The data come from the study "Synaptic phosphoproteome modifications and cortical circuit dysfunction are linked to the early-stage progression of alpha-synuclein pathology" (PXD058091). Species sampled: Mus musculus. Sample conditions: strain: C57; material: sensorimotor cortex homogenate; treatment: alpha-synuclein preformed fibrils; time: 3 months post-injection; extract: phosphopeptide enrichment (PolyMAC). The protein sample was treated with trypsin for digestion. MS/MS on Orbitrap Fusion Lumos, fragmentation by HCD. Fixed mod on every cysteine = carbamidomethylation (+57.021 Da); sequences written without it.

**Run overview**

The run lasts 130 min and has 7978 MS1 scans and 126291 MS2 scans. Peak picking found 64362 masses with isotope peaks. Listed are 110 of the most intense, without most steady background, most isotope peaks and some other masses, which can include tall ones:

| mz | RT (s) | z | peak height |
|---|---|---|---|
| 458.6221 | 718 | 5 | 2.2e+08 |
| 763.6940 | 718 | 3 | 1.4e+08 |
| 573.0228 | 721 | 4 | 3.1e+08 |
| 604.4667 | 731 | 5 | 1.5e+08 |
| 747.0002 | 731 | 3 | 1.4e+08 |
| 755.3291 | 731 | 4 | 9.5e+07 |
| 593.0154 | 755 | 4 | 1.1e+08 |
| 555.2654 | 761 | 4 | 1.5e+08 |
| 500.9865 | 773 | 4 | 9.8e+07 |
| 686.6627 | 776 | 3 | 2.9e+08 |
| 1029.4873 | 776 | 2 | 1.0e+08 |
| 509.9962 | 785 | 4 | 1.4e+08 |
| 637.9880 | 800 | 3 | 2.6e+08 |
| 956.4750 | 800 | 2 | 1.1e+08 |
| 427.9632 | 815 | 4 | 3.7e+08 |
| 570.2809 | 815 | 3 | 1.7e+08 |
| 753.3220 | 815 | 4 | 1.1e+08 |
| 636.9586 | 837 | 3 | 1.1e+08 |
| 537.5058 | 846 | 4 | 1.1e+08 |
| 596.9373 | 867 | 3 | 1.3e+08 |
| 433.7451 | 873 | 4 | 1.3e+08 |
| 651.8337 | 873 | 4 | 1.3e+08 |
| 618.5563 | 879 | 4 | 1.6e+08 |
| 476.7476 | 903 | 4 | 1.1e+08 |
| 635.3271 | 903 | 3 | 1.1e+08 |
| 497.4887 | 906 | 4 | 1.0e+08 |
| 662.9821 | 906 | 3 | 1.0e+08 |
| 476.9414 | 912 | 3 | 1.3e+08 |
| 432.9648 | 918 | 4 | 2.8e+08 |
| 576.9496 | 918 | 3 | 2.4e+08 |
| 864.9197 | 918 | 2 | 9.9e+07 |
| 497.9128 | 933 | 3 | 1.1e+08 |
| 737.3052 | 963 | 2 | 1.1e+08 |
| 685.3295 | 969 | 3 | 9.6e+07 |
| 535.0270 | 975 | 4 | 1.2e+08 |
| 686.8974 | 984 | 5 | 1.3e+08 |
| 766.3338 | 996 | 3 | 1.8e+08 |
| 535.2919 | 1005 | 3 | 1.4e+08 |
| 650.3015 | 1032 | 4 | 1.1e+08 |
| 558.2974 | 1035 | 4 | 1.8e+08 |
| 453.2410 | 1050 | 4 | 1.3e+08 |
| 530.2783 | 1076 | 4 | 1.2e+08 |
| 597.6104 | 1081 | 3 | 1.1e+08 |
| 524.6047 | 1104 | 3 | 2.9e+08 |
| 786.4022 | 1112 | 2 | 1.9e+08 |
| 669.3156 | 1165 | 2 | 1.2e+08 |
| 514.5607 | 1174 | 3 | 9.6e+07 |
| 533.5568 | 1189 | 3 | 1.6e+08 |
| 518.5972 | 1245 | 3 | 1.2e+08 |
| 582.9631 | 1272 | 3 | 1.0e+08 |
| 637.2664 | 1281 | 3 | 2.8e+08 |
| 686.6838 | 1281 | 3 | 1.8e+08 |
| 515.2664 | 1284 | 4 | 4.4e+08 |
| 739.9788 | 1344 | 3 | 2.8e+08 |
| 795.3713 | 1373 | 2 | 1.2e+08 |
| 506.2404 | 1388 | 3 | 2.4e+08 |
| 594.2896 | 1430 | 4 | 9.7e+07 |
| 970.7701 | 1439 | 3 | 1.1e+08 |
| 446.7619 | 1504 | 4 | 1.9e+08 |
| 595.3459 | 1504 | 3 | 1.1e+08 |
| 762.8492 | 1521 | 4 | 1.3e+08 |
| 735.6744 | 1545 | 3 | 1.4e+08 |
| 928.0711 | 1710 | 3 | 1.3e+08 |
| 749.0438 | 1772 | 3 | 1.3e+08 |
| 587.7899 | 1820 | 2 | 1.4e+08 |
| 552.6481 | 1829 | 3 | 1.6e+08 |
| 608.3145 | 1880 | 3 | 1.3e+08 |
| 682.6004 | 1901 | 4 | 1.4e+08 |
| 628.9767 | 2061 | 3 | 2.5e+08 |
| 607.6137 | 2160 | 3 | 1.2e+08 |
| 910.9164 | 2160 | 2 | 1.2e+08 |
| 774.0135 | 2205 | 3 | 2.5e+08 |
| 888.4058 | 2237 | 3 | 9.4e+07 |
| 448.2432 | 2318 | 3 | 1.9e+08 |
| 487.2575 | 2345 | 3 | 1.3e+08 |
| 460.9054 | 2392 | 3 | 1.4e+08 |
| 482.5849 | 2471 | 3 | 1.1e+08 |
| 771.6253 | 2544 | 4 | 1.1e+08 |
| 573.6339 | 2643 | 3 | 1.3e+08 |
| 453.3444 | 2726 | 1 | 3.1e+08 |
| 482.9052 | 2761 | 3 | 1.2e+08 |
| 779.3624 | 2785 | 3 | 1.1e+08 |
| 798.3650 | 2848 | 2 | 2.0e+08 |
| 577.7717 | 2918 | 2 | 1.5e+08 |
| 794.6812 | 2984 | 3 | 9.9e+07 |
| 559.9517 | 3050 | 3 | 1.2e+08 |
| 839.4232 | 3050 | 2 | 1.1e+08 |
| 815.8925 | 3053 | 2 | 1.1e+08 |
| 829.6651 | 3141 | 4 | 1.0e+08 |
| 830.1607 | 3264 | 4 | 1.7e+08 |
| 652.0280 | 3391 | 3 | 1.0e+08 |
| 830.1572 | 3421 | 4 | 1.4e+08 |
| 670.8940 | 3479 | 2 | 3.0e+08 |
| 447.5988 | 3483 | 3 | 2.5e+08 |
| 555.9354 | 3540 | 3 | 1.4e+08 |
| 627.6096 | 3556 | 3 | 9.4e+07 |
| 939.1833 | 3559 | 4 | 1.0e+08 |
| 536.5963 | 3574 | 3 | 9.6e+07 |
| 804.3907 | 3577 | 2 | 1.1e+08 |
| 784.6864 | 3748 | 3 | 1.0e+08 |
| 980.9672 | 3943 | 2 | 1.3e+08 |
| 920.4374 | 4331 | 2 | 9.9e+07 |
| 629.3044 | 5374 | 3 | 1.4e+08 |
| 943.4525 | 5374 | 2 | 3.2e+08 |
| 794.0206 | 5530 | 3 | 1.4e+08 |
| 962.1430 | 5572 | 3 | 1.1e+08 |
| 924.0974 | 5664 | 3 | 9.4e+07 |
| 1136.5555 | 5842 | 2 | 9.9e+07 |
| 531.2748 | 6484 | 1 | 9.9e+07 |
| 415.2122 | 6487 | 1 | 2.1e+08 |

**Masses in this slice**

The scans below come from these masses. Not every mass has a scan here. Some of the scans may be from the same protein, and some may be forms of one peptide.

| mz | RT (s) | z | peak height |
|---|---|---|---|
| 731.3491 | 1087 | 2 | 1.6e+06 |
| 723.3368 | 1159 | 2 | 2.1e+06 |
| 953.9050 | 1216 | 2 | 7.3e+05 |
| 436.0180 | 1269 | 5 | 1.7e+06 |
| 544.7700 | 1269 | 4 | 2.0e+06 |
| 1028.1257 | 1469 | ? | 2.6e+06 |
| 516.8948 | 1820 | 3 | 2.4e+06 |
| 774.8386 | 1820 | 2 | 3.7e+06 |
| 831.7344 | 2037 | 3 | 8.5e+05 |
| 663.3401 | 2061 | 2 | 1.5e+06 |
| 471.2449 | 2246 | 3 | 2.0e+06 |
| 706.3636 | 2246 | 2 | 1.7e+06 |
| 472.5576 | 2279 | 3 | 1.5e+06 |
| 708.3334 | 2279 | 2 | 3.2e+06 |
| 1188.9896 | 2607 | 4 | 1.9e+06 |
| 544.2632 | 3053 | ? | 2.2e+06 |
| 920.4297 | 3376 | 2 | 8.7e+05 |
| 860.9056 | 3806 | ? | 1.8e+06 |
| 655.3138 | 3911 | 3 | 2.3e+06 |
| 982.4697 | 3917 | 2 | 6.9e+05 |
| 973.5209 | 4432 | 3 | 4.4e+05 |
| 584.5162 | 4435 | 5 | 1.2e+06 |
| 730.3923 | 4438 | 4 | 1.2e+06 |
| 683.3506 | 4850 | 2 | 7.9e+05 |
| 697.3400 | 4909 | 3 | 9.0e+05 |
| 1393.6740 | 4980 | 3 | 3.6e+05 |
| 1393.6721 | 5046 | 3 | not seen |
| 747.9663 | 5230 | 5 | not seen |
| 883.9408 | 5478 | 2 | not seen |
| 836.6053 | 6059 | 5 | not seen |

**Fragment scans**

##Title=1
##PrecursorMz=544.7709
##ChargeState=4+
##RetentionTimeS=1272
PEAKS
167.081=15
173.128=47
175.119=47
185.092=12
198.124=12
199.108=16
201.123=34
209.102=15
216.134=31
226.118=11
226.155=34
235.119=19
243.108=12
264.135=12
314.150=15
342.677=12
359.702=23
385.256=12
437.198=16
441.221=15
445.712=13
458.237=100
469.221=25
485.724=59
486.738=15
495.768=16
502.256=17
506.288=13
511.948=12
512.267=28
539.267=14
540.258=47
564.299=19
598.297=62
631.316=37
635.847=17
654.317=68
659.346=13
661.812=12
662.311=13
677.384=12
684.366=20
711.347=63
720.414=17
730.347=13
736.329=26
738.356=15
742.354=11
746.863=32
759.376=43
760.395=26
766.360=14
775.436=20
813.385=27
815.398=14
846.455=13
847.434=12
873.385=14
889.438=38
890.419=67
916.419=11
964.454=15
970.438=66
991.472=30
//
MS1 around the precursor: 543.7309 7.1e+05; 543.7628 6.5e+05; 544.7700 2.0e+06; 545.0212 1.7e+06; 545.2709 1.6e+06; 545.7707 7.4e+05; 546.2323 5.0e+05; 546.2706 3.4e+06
Sequence: SKPSFHAPEPKPHYDPADR
Match probability: 99%
Labelled peaks: {"y1": 175.119, "y4": 458.237, "y6": 736.329, "y7": 873.385, "y7^2": 437.198, "y8": 970.438, "y8^2": 485.724, "y10^2": 598.297, "y12^2": 711.347, "y13^2": 746.863, "y14^2": 815.398, "y17^3": 654.317, "b2": 216.134, "b6^2": 342.677, "b2-18": 198.124, "b2-17": 199.108, "b7-17": 738.356, "b9-17": 964.454, "PS-18 internal": 167.081, "PS internal": 185.092, "HA internal": 209.102, "KP internal": 226.155, "PH internal": 235.119, "PSFH internal": 469.221, "PSFHA internal": 540.258}

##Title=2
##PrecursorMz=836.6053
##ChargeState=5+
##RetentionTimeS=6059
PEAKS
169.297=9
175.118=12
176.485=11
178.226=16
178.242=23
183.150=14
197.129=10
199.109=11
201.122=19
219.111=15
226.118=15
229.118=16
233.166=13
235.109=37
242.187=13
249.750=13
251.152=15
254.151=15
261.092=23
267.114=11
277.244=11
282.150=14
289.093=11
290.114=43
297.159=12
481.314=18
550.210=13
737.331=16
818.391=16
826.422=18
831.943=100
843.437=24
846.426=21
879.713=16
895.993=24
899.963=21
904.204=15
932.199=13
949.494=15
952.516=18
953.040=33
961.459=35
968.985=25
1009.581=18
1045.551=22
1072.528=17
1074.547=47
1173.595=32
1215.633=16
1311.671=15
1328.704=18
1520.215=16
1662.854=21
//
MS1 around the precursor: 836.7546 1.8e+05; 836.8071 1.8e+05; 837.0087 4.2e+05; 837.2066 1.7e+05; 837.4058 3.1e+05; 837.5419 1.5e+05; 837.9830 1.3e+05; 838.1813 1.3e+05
Sequence: GS[+79.9663]YMEVEDNRSQVETEDLILKPGVVHVIDIDRGEEK
Match probability: 35%
Not ruled out: GSYMEVEDNRS[+79.9663]QVETEDLILKPGVVHVIDIDRGEEK (confidence 15%); GSYMEVEDNRSQVET[+79.9663]EDLILKPGVVHVIDIDRGEEK (confidence 10%)
Labelled peaks, taking the likeliest candidate: {"y7": 846.426, "y8": 961.459, "y9": 1074.547, "y10": 1173.595, "y15": 1662.854, "y15^2": 831.943, "y16^2": 895.993, "y17^2": 952.516, "b3-98": 290.114, "PGV internal": 254.151}

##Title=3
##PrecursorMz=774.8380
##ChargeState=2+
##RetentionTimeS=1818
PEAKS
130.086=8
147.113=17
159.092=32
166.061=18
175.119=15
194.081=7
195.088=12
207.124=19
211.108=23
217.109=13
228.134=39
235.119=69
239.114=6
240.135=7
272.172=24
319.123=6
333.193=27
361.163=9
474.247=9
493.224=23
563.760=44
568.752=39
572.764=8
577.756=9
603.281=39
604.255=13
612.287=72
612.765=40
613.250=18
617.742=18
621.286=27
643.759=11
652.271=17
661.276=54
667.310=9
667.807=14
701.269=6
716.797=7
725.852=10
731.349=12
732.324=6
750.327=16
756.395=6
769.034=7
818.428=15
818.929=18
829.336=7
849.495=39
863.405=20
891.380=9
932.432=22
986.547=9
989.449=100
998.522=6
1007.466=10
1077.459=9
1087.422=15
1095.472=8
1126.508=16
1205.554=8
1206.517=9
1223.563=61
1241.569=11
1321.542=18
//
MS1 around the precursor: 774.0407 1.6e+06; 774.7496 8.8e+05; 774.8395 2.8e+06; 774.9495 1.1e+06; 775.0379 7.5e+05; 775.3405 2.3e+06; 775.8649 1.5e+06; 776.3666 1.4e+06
Sequence: VQPHGS[+79.9663]LEQCWK
Match probability: 99%
Labelled peaks: {"y1": 147.113, "y2": 333.193, "y3": 493.224, "y4": 621.286, "y5": 750.327, "y6": 863.405, "y8": 1087.422, "y10": 1321.542, "y10^2": 661.276, "b2": 228.134, "y1-17": 130.086, "y4-17": 604.255, "y5-18": 732.324, "y7-98": 932.432, "y8-98": 989.449, "y9-98": 1126.508, "y9-98^2": 563.760, "y10-98": 1223.563, "y10-98^2": 612.287, "y10-18^2": 652.271, "y11-17^2": 716.797, "b2-17": 211.108, "precursor-98^2": 725.852, "HG internal": 195.088, "PH-28 internal": 207.124, "PH internal": 235.119, "PHGS[+79.9663]LE internal": 701.269, "Imm-W": 159.092}

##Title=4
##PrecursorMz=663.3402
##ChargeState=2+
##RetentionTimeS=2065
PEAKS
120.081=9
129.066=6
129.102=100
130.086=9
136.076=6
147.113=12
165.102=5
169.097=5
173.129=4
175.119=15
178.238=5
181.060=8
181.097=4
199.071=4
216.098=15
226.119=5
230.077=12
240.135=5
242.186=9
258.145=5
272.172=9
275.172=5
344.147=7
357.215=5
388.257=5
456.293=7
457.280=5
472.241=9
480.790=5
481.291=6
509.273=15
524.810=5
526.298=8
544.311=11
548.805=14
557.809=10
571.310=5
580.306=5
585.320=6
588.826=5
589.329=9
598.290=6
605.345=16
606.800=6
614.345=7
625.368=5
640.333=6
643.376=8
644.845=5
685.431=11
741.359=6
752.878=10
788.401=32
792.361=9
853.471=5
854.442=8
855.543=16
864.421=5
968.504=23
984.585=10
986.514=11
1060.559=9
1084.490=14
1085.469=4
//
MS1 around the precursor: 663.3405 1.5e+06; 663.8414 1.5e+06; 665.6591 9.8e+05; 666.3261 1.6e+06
Sequence: IKDDIVSS[+79.9663]LQK
Match probability: 85%
Not ruled out: IKDDIVS[+79.9663]SLQK (confidence 15%)
Labelled peaks, taking the likeliest candidate: {"y1": 147.113, "y2": 275.172, "y3": 388.257, "y6": 741.359, "y7": 854.442, "y9": 1084.490, "y10^2": 606.800, "b2": 242.186, "b3": 357.215, "b4": 472.241, "b5": 585.320, "y1-18": 129.102, "y1-17": 130.086, "y2-17": 258.145, "y4-98": 457.280, "y5-98": 544.311, "y6-98": 643.376, "y9-98": 986.514, "y10-98^2": 557.809, "y10-17^2": 598.290, "precursor-98^2": 614.345, "DDI internal": 344.147}

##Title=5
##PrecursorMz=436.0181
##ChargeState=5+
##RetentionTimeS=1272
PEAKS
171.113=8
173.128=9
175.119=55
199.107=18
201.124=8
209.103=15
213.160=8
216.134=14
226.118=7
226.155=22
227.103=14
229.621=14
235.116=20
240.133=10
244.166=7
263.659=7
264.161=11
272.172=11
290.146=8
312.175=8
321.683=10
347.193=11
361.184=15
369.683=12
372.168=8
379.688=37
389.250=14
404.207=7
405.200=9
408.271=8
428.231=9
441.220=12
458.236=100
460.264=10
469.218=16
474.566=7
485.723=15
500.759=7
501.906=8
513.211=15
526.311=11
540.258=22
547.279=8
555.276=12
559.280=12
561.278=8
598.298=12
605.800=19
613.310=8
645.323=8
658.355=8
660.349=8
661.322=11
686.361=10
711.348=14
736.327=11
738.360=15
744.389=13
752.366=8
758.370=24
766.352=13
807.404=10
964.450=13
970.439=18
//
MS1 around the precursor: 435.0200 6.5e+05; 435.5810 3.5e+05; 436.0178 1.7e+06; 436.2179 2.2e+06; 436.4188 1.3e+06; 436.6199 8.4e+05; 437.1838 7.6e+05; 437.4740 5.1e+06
The same neutral mass as scan 1, in a different charge state and at about the same time. Shared peaks include scan 1's b2, y1, y4, y6, y8, y8^2, y10^2 and y12^2.
Sequence: SKPSFHAPEPKPHYDPADR
Match probability: 99%
Labelled peaks: {"y1": 175.119, "y2": 290.146, "y3": 361.184, "y4": 458.236, "y4^2": 229.621, "y6": 736.327, "y8": 970.439, "y8^2": 485.723, "y10^2": 598.298, "y12^2": 711.348, "y12^3": 474.566, "b2": 216.134, "b2-17": 199.107, "b7-17": 738.360, "b7-17^2": 369.683, "b9-17": 964.450, "SFH internal": 372.168, "PKPH internal": 460.264, "PSFH internal": 469.218, "PHYD internal": 513.211, "PSFHA internal": 540.258, "PEPKPH internal": 686.361}

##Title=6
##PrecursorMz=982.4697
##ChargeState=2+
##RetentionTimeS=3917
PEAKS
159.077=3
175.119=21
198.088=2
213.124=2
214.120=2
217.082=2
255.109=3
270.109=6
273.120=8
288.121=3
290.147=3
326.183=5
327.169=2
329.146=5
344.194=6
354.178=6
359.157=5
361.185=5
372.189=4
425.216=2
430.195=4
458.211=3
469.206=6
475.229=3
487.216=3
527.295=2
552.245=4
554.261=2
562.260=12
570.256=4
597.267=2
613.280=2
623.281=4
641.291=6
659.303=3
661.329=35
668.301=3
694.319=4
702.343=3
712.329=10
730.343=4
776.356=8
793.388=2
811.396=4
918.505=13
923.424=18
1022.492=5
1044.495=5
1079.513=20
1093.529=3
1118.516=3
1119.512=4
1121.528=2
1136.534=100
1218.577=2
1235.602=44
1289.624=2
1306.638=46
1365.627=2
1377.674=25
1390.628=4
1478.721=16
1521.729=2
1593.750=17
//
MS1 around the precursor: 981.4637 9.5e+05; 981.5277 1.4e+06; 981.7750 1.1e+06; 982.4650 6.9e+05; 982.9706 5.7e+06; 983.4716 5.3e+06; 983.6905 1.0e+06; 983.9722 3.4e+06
Sequence: DAKEDDSGLDPYIQELR
Match probability: 60%
Labelled peaks: {"y1": 175.119, "y7": 918.505, "y4-18": 527.295, "a2": 159.077}

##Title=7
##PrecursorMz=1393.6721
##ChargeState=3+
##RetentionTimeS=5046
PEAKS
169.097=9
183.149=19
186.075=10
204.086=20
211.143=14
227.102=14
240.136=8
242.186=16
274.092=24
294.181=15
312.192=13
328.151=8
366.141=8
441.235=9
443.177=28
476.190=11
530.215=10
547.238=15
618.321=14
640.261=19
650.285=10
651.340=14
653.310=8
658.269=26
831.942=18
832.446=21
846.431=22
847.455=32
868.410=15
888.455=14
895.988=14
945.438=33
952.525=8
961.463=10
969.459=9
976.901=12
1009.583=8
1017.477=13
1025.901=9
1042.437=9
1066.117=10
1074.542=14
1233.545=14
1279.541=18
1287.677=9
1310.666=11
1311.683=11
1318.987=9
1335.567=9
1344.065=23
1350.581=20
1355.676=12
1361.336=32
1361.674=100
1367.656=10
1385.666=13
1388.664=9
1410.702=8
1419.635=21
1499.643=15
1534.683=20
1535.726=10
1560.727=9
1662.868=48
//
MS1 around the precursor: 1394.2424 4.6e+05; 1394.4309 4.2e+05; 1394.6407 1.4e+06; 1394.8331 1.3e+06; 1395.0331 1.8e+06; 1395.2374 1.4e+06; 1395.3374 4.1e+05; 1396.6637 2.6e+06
Sequence: GS[+79.9663]YMEVEDNRSQVETEDLILKPGVVHVIDIDRGEEK
Match probability: 30%
Not ruled out: GSYMEVEDNRS[+79.9663]QVETEDLILKPGVVHVIDIDRGEEK (confidence 20%); GSYMEVEDNRSQVET[+79.9663]EDLILKPGVVHVIDIDRGEEK (confidence 5%); GSY[+79.9663]MEVEDNRSQVETEDLILKPGVVHVIDIDRGEEK (confidence 5%)
Labelled peaks, taking the likeliest candidate: {"y5": 618.321, "y7": 846.431, "y8": 961.463, "y9": 1074.542, "y11": 1310.666, "y15": 1662.868, "y15^2": 831.942, "y16^2": 895.988, "y17^2": 952.525, "y34^3": 1318.987, "y15^2 iso1": 832.446}

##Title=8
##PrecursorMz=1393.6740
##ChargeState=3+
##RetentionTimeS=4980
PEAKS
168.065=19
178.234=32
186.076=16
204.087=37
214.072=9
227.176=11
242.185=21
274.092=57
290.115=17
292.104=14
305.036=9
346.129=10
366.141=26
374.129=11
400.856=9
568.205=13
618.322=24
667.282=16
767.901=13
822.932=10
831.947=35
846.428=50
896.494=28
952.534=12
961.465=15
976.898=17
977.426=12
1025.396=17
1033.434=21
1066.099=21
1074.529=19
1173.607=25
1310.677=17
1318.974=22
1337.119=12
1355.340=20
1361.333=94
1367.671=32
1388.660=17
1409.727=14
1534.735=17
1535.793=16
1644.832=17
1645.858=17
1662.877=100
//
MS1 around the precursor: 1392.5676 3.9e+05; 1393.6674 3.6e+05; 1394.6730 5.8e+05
Sequence: GSYMEVEDNRS[+79.9663]QVETEDLILKPGVVHVIDIDRGEEK
Match probability: 55%
Not ruled out: GSYMEVEDNRSQVET[+79.9663]EDLILKPGVVHVIDIDRGEEK (confidence 25%)
Labelled peaks, taking the likeliest candidate: {"y5": 618.322, "y7": 846.428, "y8": 961.465, "y9": 1074.529, "y10": 1173.607, "y11": 1310.677, "y12": 1409.727, "y15": 1662.877, "y15^2": 831.947, "y17^2": 952.534, "b5": 568.205, "b6": 667.282, "b9": 1025.396, "y15-17": 1645.858, "y15-18^2": 822.932, "b3-18": 290.115}

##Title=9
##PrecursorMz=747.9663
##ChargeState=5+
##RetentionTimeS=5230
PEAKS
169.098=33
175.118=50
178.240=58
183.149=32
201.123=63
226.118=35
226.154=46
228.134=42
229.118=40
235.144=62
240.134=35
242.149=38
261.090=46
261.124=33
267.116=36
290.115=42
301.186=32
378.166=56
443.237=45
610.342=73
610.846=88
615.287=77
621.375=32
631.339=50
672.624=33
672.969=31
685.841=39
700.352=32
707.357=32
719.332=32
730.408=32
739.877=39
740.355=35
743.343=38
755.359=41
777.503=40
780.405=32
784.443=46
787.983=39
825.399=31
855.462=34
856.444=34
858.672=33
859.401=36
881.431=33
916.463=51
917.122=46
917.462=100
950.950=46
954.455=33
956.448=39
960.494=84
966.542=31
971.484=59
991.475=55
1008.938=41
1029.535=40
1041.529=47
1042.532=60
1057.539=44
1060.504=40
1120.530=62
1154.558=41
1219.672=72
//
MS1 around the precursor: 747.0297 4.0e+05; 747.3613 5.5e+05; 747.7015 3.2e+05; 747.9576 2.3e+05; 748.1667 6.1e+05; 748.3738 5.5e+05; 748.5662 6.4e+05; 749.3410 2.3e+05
Sequence: GS[+79.9663]YMEVEDNRSQVETEDLILKPGVVHVIDIDR
Match probability: 30%
Not ruled out: GSYMEVEDNRS[+79.9663]QVETEDLILKPGVVHVIDIDR (confidence 15%); GSYMEVEDNRSQVET[+79.9663]EDLILKPGVVHVIDIDR (confidence 10%)
Labelled peaks, taking the likeliest candidate: {"y1": 175.118, "y5": 631.339, "y6": 730.408, "y8": 966.542, "y11": 1219.672, "y11^2": 610.342, "b3-98": 290.115, "y11^2 iso1": 610.846}

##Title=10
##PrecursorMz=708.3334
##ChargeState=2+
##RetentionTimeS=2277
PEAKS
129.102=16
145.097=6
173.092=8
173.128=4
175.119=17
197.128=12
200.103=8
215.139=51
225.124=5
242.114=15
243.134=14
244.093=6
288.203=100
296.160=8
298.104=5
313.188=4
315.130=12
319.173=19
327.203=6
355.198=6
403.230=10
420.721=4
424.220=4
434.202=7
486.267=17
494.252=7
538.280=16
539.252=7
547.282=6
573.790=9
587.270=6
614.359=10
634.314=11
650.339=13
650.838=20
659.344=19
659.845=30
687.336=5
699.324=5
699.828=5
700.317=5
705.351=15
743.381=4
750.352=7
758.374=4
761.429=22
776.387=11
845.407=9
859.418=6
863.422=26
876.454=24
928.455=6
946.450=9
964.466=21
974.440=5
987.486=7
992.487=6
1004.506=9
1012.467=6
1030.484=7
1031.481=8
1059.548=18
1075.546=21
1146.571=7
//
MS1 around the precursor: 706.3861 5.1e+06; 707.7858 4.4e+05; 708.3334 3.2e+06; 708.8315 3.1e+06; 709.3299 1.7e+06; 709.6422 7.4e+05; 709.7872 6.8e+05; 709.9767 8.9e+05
Sequence: EIAQDFKT[+79.9663]DLR
Match probability: 99%
Labelled peaks: {"y1": 175.119, "y2": 288.203, "y3": 403.230, "y7": 974.440, "y9^2": 587.270, "b2": 243.134, "y4-98": 486.267, "y5-98": 614.359, "y6-98": 761.429, "y7-98": 876.454, "y9-98": 1075.546, "y9-98^2": 538.280, "b2-18": 225.124, "b3-18": 296.160, "b4-18": 424.220, "b9-98": 1030.484, "a2": 215.139, "precursor-98^2": 659.344, "precursor-18^2": 699.324, "AQ internal": 200.103, "QD internal": 244.093, "IAQ internal": 313.188, "AQD internal": 315.130, "precursor-98^2 iso1": 659.845, "precursor-18^2 iso1": 699.828, "b9-98 iso1": 1031.481}

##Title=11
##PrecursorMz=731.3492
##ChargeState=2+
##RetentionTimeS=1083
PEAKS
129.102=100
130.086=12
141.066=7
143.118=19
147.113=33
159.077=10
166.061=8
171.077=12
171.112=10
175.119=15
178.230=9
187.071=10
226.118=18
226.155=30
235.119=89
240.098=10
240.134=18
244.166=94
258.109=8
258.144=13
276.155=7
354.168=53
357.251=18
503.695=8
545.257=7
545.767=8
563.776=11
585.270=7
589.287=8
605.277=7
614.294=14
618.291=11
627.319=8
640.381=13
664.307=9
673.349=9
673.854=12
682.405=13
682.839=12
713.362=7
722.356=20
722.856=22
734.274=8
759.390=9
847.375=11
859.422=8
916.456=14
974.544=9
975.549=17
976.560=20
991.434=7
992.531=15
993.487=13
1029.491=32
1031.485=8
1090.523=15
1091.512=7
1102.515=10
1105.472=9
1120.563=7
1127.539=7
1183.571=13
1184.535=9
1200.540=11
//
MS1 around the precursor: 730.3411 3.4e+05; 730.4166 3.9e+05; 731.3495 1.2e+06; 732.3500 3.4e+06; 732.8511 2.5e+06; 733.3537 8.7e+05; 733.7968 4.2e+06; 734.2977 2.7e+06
Sequence: HPHPGSS[+79.9663]PEVLPK
Match probability: 75%
Not ruled out: HPHPGS[+79.9663]SPEVLPK (confidence 25%)
Labelled peaks, taking the likeliest candidate: {"y1": 147.113, "y2": 244.166, "y3": 357.251, "y6": 682.405, "y10": 1090.523, "y10^2": 545.767, "y11^2": 614.294, "b2": 235.119, "b9^2": 503.695, "y1-18": 129.102, "y1-17": 130.086, "y2-18": 226.155, "y10-98": 992.531, "y11-18^2": 605.277, "b3-18": 354.168, "b11-98": 1120.563, "b11-18": 1200.540, "precursor-18^2": 722.356, "precursor-18^2 iso1": 722.856}

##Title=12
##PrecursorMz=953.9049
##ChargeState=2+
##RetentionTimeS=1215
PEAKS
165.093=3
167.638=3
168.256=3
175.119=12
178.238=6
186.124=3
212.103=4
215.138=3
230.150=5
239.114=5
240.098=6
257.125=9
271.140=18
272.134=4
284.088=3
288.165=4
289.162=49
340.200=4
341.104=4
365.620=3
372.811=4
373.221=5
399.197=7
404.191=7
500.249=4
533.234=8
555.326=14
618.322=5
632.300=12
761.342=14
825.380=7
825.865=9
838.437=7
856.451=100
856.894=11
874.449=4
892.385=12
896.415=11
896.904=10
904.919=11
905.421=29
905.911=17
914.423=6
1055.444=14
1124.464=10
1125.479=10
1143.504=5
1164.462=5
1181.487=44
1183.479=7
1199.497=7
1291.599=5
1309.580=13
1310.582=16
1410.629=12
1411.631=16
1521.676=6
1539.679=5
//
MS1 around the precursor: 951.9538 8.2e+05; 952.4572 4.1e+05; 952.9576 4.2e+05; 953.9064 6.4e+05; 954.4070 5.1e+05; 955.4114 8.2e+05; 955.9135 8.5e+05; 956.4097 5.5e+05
Sequence: AAQQTKGS[+79.9663]YMEVEDNR
Match probability: 99%
Labelled peaks: {"y1": 175.119, "y2": 289.162, "y3": 404.191, "y4": 533.234, "y5": 632.300, "y6": 761.342, "y7": 892.385, "y8": 1055.444, "b3": 271.140, "b4": 399.197, "b5": 500.249, "y2-17": 272.134, "y9-98": 1124.464, "y10-98": 1181.487, "y11-98": 1309.580, "y12-98": 1410.629, "precursor-98^2": 904.919, "y11-98 iso1": 1310.582, "y12-98 iso1": 1411.631}

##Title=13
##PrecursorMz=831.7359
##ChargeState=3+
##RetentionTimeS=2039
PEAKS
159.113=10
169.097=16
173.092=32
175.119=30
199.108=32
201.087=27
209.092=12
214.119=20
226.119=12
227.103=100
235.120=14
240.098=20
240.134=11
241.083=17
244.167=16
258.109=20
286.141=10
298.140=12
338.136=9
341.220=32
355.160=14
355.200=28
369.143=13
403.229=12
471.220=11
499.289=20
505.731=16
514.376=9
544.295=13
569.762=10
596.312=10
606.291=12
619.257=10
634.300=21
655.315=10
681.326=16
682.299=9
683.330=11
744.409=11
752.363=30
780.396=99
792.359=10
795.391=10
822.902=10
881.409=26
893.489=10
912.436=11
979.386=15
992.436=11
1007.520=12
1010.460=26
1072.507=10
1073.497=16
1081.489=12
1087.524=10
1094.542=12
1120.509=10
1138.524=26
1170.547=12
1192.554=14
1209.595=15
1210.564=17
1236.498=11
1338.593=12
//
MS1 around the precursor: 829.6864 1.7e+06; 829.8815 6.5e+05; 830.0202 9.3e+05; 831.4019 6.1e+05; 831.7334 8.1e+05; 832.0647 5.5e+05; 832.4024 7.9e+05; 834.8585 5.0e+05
Sequence: VNPHKVS[+79.9663]PASSVDSNIPSSQAYK selected as M+1
Match probability: 70%
Not ruled out: VNPHKVSPAS[+79.9663]SVDSNIPSSQAYK selected as M+1 (confidence 10%); VNPHKVSPASS[+79.9663]VDSNIPSSQAYK selected as M+1 (confidence 5%)
Labelled peaks, taking the likeliest candidate: {"y5": 596.312, "y6": 683.330, "y7": 780.396, "y8": 893.489, "y9": 1007.520, "y10": 1094.542, "y11": 1209.595, "b2": 214.119, "y11-17": 1192.554, "b7-98": 744.409}

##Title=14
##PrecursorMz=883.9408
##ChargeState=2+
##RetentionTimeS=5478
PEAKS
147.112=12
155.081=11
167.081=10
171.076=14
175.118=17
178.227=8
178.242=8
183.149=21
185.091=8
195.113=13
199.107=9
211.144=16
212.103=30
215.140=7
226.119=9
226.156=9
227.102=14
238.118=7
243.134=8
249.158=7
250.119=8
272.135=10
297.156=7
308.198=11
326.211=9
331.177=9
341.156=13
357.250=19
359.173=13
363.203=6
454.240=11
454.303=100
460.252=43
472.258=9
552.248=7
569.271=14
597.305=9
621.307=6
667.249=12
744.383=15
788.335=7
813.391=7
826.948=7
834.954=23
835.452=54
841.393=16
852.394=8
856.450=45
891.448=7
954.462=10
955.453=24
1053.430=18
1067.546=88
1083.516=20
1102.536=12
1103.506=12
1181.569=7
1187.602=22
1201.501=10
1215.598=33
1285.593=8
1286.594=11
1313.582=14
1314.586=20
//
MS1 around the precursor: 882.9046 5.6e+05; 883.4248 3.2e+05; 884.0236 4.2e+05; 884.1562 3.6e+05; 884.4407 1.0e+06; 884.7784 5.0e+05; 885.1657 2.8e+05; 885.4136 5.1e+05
Sequence: RDS[+79.9663]LDLASDFLPPIK
Match probability: 98%
Labelled peaks: {"y1": 147.112, "y3": 357.250, "y4": 454.303, "b2": 272.135, "b5": 667.249, "b9": 1053.430, "b11": 1313.582, "b3-98": 341.156, "b4-98": 454.240, "b5-98": 569.271, "b9-98": 955.453, "b10-98": 1102.536, "b11-98": 1215.598, "a11": 1285.593, "precursor-98^2": 834.954, "LPP internal": 308.198, "a11 iso1": 1286.594, "b11 iso1": 1314.586}

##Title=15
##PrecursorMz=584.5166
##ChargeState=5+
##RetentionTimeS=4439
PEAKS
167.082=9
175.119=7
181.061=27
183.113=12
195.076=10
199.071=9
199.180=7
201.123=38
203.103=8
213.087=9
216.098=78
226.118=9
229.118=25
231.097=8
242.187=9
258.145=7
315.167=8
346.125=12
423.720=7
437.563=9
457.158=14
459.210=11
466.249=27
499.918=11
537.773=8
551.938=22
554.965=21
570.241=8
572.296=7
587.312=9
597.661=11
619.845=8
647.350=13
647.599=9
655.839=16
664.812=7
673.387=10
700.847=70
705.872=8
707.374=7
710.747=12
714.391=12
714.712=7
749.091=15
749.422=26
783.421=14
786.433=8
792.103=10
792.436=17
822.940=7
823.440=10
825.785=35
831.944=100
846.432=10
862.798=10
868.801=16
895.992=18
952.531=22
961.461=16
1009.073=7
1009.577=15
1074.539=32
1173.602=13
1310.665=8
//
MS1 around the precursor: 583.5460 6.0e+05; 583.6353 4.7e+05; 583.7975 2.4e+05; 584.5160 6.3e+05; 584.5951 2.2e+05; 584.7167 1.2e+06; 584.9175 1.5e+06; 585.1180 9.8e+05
Sequence: SQVETEDLILKPGVVHVIDIDRGEEK
Match probability: 99%
Labelled peaks: {"y3^2": 203.103, "y7": 846.432, "y7^2": 423.720, "y8": 961.461, "y9": 1074.539, "y9^2": 537.773, "y10": 1173.602, "y10^2": 587.312, "y11": 1310.665, "y11^2": 655.839, "y11^3": 437.563, "y14^2": 783.421, "y15^2": 831.944, "y15^3": 554.965, "y16^2": 895.992, "y16^3": 597.661, "y17^2": 952.531, "y18^2": 1009.073, "y19^3": 710.747, "y20^3": 749.091, "y21^3": 792.103, "y22^3": 825.785, "y23^3": 868.801, "b2": 216.098, "b3": 315.167, "b13^2": 705.872, "y2-18": 258.145, "y15-18^2": 822.940, "y15-17^2": 823.440, "b2-17": 199.071, "b11-18^2": 619.845, "VE-28 internal": 201.123, "ET-18 internal": 213.087, "VE internal": 229.118, "ET internal": 231.097, "LK internal": 242.187, "TED internal": 346.125, "VETE internal": 459.210, "y20^3 iso1": 749.422, "y21^3 iso1": 792.436, "y18^2 iso1": 1009.577}

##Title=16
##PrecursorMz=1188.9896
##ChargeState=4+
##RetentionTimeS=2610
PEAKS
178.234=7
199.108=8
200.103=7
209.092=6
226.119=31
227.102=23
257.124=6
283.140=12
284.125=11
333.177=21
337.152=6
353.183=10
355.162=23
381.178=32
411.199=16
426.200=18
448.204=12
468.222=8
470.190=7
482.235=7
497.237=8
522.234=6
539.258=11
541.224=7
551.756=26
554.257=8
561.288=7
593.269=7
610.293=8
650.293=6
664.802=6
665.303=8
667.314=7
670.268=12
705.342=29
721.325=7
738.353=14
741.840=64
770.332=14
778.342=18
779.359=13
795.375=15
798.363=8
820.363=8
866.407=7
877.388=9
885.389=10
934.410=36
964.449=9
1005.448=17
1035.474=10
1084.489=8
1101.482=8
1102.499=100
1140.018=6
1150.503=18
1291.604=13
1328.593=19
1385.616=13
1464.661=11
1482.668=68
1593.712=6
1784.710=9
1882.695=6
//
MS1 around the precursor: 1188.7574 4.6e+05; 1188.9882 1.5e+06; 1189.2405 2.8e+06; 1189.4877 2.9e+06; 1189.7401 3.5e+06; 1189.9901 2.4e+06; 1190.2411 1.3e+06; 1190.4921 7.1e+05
Sequence: unidentified

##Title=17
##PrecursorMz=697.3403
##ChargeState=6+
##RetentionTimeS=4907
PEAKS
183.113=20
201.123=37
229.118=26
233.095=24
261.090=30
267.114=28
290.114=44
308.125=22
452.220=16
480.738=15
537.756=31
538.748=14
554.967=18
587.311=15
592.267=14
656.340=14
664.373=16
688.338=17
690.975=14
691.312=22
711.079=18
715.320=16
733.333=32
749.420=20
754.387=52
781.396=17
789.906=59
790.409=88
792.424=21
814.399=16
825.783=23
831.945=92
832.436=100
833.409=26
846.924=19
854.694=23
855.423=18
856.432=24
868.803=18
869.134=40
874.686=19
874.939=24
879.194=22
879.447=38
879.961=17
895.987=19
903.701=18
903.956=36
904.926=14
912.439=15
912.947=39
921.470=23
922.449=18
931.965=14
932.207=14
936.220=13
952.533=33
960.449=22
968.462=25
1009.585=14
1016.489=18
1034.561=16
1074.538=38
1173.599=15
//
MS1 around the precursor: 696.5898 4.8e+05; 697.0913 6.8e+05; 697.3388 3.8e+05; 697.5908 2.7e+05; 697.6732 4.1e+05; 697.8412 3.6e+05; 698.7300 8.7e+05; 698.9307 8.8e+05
Sequence: GSYMEVEDNRS[+79.9663]QVETEDLILKPGVVHVIDIDRGEEK
Match probability: 45%
Not ruled out: GSYMEVEDNRSQVET[+79.9663]EDLILKPGVVHVIDIDRGEEK (confidence 25%); GS[+79.9663]YMEVEDNRSQVETEDLILKPGVVHVIDIDRGEEK (confidence 15%)
Labelled peaks, taking the likeliest candidate: {"y6": 733.333, "y9": 1074.538, "y10": 1173.599, "y10^2": 587.311, "y15^2": 831.945, "y15^3": 554.967, "y16^2": 895.987, "y17^2": 952.533, "y22^3": 825.783, "y23^3": 868.803, "b3": 308.125, "b3-18": 290.114, "y23^3 iso1": 869.134}

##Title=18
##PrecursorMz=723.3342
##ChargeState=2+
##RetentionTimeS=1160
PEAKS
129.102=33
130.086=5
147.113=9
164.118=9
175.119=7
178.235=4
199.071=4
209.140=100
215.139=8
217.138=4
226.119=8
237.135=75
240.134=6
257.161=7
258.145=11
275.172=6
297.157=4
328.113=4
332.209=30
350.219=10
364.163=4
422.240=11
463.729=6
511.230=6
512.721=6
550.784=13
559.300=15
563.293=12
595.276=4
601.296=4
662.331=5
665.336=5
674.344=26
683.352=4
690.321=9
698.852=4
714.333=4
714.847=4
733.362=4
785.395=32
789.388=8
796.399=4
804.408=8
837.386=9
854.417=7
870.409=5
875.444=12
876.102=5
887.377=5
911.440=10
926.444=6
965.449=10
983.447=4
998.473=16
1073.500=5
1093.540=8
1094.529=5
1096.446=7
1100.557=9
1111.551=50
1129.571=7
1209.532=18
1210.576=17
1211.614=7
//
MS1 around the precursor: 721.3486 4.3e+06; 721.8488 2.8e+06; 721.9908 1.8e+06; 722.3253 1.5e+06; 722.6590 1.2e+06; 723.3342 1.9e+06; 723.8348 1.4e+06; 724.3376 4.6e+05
Sequence: HVLSGS[+79.9663]PEHFQK
Match probability: 98%
Labelled peaks: {"y1": 147.113, "y2": 275.172, "y3": 422.240, "y4": 559.300, "y6": 785.395, "y9": 1096.446, "y10": 1209.532, "b2": 237.135, "b3": 350.219, "b9^2": 512.721, "y1-18": 129.102, "y1-17": 130.086, "y2-18": 257.161, "y2-17": 258.145, "y7-98": 854.417, "y8-98": 911.440, "y9-98": 998.473, "y10-98": 1111.551, "b3-18": 332.209, "b6-98": 563.293, "b8-98": 789.388, "b9-98": 926.444, "b9-98^2": 463.729, "b11-98^2": 601.296, "a2": 209.140, "precursor-98^2": 674.344, "precursor-18^2": 714.333, "PEH internal": 364.163, "PEHF internal": 511.230}
Probably mixed in: ESEPQAAADATEVK (2+, m/z 723.34): y6 662.331, y8 804.408, y9 875.444, y11 1100.557

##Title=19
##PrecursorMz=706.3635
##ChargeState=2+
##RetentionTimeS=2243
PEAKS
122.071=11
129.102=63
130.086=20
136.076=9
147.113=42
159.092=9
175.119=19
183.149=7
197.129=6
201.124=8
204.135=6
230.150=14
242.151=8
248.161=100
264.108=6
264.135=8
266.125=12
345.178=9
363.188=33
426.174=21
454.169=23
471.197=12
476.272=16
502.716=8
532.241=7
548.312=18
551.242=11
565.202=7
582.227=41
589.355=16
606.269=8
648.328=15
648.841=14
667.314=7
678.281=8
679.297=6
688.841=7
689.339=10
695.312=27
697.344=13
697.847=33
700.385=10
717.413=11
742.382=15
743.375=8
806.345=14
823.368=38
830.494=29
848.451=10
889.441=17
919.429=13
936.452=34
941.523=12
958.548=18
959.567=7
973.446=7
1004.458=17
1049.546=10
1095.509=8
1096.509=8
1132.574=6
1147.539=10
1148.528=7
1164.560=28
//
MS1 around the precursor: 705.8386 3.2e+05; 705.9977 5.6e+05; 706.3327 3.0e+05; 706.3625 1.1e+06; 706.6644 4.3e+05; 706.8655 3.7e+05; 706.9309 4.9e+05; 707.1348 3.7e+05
Sequence: DSNHQLQLLDTK
Match probability: 99%
Labelled peaks: {"y1": 147.113, "y2": 248.161, "y3": 363.188, "y4": 476.272, "y5": 589.355, "y6": 717.413, "y7": 830.494, "y8": 958.548, "y9^2": 548.312, "b4": 454.169, "b5": 582.227, "b6": 695.312, "b7": 823.368, "b8": 936.452, "b9": 1049.546, "b10": 1164.560, "y1-18": 129.102, "y1-17": 130.086, "y2-18": 230.150, "y3-18": 345.178, "y6-17": 700.385, "y8-17": 941.523, "b5-17": 565.202, "b6-17": 678.281, "b7-17": 806.345, "b8-17": 919.429, "b10-17": 1147.539, "a4": 426.174, "a6": 667.314, "precursor-17^2": 697.847, "QL internal": 242.151, "HQ internal": 266.125}

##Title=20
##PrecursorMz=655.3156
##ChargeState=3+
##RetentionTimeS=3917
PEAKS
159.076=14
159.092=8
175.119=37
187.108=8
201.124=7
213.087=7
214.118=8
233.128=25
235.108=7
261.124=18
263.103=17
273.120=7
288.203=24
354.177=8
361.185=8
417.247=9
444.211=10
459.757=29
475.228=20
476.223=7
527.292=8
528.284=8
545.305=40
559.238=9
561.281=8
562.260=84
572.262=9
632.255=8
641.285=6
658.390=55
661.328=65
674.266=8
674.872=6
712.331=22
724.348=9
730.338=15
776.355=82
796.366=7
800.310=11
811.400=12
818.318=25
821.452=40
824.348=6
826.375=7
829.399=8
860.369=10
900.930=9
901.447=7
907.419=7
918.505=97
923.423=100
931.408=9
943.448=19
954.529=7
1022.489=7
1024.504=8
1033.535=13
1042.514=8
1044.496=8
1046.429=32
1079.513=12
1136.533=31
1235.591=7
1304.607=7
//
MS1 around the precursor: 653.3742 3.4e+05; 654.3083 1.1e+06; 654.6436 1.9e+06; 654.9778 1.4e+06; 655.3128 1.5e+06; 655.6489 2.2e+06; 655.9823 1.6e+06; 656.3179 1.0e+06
Sequence: DAKEDDSGLDPYIQELR
Match probability: 99%
Labelled peaks: {"y1": 175.119, "y2": 288.203, "y3": 417.247, "y4": 545.305, "y5": 658.390, "y6": 821.452, "y7": 918.505, "y7^2": 459.757, "y8": 1033.535, "b4": 444.211, "b5": 559.238, "b6": 674.266, "b8": 818.318, "b9": 931.408, "b10": 1046.429, "y4-18": 527.292, "y4-17": 528.284, "b8-18": 800.310, "a2": 159.076}

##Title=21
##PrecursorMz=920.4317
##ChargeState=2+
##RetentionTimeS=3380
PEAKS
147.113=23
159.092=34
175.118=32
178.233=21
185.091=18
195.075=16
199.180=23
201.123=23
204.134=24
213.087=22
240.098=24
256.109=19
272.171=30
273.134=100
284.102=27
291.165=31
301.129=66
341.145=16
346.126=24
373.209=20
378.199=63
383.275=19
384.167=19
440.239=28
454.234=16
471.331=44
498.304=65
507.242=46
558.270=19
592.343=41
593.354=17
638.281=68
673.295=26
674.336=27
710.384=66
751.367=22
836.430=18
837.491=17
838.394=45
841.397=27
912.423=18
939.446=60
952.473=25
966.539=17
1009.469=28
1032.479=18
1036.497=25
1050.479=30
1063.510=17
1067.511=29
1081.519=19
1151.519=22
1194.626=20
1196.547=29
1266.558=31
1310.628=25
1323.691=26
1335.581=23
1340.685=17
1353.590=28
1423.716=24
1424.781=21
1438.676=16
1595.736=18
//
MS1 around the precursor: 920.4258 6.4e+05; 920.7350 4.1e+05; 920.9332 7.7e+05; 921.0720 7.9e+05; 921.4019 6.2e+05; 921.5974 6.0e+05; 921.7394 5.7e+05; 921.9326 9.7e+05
Sequence: NWTEDIEGGISS[+79.9663]PVKK
Match probability: 80%
Not ruled out: NWTEDIEGGIS[+79.9663]SPVKK (confidence 5%)
Labelled peaks, taking the likeliest candidate: {"y1": 147.113, "y4": 471.331, "y9": 952.473, "y10": 1081.519, "y11": 1194.626, "y13": 1438.676, "b2": 301.129, "y10-18": 1063.510, "y13-98": 1340.685, "b2-17": 284.102, "b3-18": 384.167, "a2": 273.134, "TED internal": 346.126, "Imm-W": 159.092}

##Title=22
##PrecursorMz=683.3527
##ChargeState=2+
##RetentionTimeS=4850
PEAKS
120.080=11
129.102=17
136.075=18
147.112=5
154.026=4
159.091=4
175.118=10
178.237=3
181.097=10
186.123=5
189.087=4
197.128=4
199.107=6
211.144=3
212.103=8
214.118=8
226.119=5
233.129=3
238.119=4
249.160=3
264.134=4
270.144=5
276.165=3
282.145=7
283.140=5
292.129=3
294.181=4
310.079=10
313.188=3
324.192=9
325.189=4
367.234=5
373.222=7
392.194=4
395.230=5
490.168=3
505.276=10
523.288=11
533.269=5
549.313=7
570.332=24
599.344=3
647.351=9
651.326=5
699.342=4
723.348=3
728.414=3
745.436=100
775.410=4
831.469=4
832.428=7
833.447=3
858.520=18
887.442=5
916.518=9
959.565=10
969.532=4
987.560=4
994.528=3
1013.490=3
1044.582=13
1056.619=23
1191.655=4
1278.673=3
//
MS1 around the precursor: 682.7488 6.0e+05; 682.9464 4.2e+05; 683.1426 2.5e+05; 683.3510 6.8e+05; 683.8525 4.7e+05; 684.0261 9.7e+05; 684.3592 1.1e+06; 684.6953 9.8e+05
Sequence: AGT[+79.9663]PTLPVFQVR
Match probability: 99%
Labelled peaks: {"y1": 175.118, "y4": 549.313, "y6": 745.436, "y6^2": 373.222, "y7": 858.520, "y8": 959.565, "y9": 1056.619, "b3": 310.079, "y6-17": 728.414, "y10-98^2": 570.332, "b3-98": 212.103, "b5-18": 490.168, "b6-98": 523.288, "b10-98": 994.528, "PT-18 internal": 181.097, "PV internal": 197.128, "PT internal": 199.107, "LP internal": 211.144, "Imm-F": 120.080}

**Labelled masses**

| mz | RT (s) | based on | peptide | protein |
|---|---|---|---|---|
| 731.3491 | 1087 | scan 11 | HPHPGSS[+79.9663]PEVLPK (site uncertain) | Ccdc85a |
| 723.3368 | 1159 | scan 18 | HVLSGS[+79.9663]PEHFQK | Ccdc85a |
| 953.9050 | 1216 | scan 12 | AAQQTKGS[+79.9663]YMEVEDNR | Aqp4 |
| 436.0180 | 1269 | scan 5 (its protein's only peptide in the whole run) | SKPSFHAPEPKPHYDPADR | Map4k4 (rests on one peptide) |
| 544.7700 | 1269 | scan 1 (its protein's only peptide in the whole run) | SKPSFHAPEPKPHYDPADR | Map4k4 (rests on one peptide) |
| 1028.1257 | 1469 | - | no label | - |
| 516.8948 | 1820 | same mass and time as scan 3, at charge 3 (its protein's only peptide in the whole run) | VQPHGS[+79.9663]LEQCWK | Hrh3 (rests on one peptide) |
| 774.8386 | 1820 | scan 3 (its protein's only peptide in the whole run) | VQPHGS[+79.9663]LEQCWK | Hrh3 (rests on one peptide) |
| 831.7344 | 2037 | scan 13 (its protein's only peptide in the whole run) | VNPHKVS[+79.9663]PASSVDSNIPSSQAYK selected as M+1 (site uncertain) | Aff4 (rests on one peptide) |
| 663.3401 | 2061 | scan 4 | IKDDIVSS[+79.9663]LQK (site uncertain) | Fam81a |
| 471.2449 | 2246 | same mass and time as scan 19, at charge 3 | DSNHQLQLLDTK | Fam81a |
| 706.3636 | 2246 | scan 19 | DSNHQLQLLDTK | Fam81a |
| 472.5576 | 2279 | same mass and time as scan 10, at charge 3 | EIAQDFKT[+79.9663]DLR | H3-3a (or a close relative) |
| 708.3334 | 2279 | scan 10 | EIAQDFKT[+79.9663]DLR | H3-3a (or a close relative) |
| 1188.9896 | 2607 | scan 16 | no label | - |
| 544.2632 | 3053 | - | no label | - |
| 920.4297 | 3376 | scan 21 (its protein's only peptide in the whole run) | NWTEDIEGGISS[+79.9663]PVKK (site uncertain) | Nfic (rests on one peptide) |
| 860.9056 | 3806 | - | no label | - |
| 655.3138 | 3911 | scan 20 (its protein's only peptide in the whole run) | DAKEDDSGLDPYIQELR | Uros (rests on one peptide) |
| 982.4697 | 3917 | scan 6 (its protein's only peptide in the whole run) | DAKEDDSGLDPYIQELR (uncertain) | Uros, if the peptide is right (rests on one peptide) |
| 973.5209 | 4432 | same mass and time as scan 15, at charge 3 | SQVETEDLILKPGVVHVIDIDRGEEK | Aqp4 |
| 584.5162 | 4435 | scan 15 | SQVETEDLILKPGVVHVIDIDRGEEK | Aqp4 |
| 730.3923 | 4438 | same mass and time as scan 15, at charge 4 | SQVETEDLILKPGVVHVIDIDRGEEK | Aqp4 |
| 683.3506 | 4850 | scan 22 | AGT[+79.9663]PTLPVFQVR | Xkr7 |
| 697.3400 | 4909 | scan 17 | GSYMEVEDNRS[+79.9663]QVETEDLILKPGVVHVIDIDRGEEK (site uncertain) | Aqp4 |
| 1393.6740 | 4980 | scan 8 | GSYMEVEDNRS[+79.9663]QVETEDLILKPGVVHVIDIDRGEEK (site uncertain) | Aqp4 |
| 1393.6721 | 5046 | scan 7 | GS[+79.9663]YMEVEDNRSQVETEDLILKPGVVHVIDIDRGEEK (only a guess) | Aqp4, if the peptide is right |
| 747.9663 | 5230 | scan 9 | GS[+79.9663]YMEVEDNRSQVETEDLILKPGVVHVIDIDR (only a guess) | Aqp4, if the peptide is right |
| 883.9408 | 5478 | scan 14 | RDS[+79.9663]LDLASDFLPPIK | Aqp4 |
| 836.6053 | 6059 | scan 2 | GS[+79.9663]YMEVEDNRSQVETEDLILKPGVVHVIDIDRGEEK (only a guess) | Aqp4, if the peptide is right |

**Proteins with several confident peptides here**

- Scans 4 and 19: 2 peptides of Protein FAM81A (Fam81a, Q3UXZ6). These scans cover residues 51-61 and 203-214 of its 364 residues.
- Scans 8, 12, 14, 15 and 17: 4 peptides of Aquaporin-4 (Aqp4, A0A5F8MQ17). These scans cover residues 247-288 and 311-325 of its 330 residues. Scans 2, 7 and 9 may belong here too.
- Scans 11 and 18: 2 peptides of Coiled-coil domain-containing protein 85A (Ccdc85a, Q5SP85). These scans cover residues 290-314 of its 500 residues.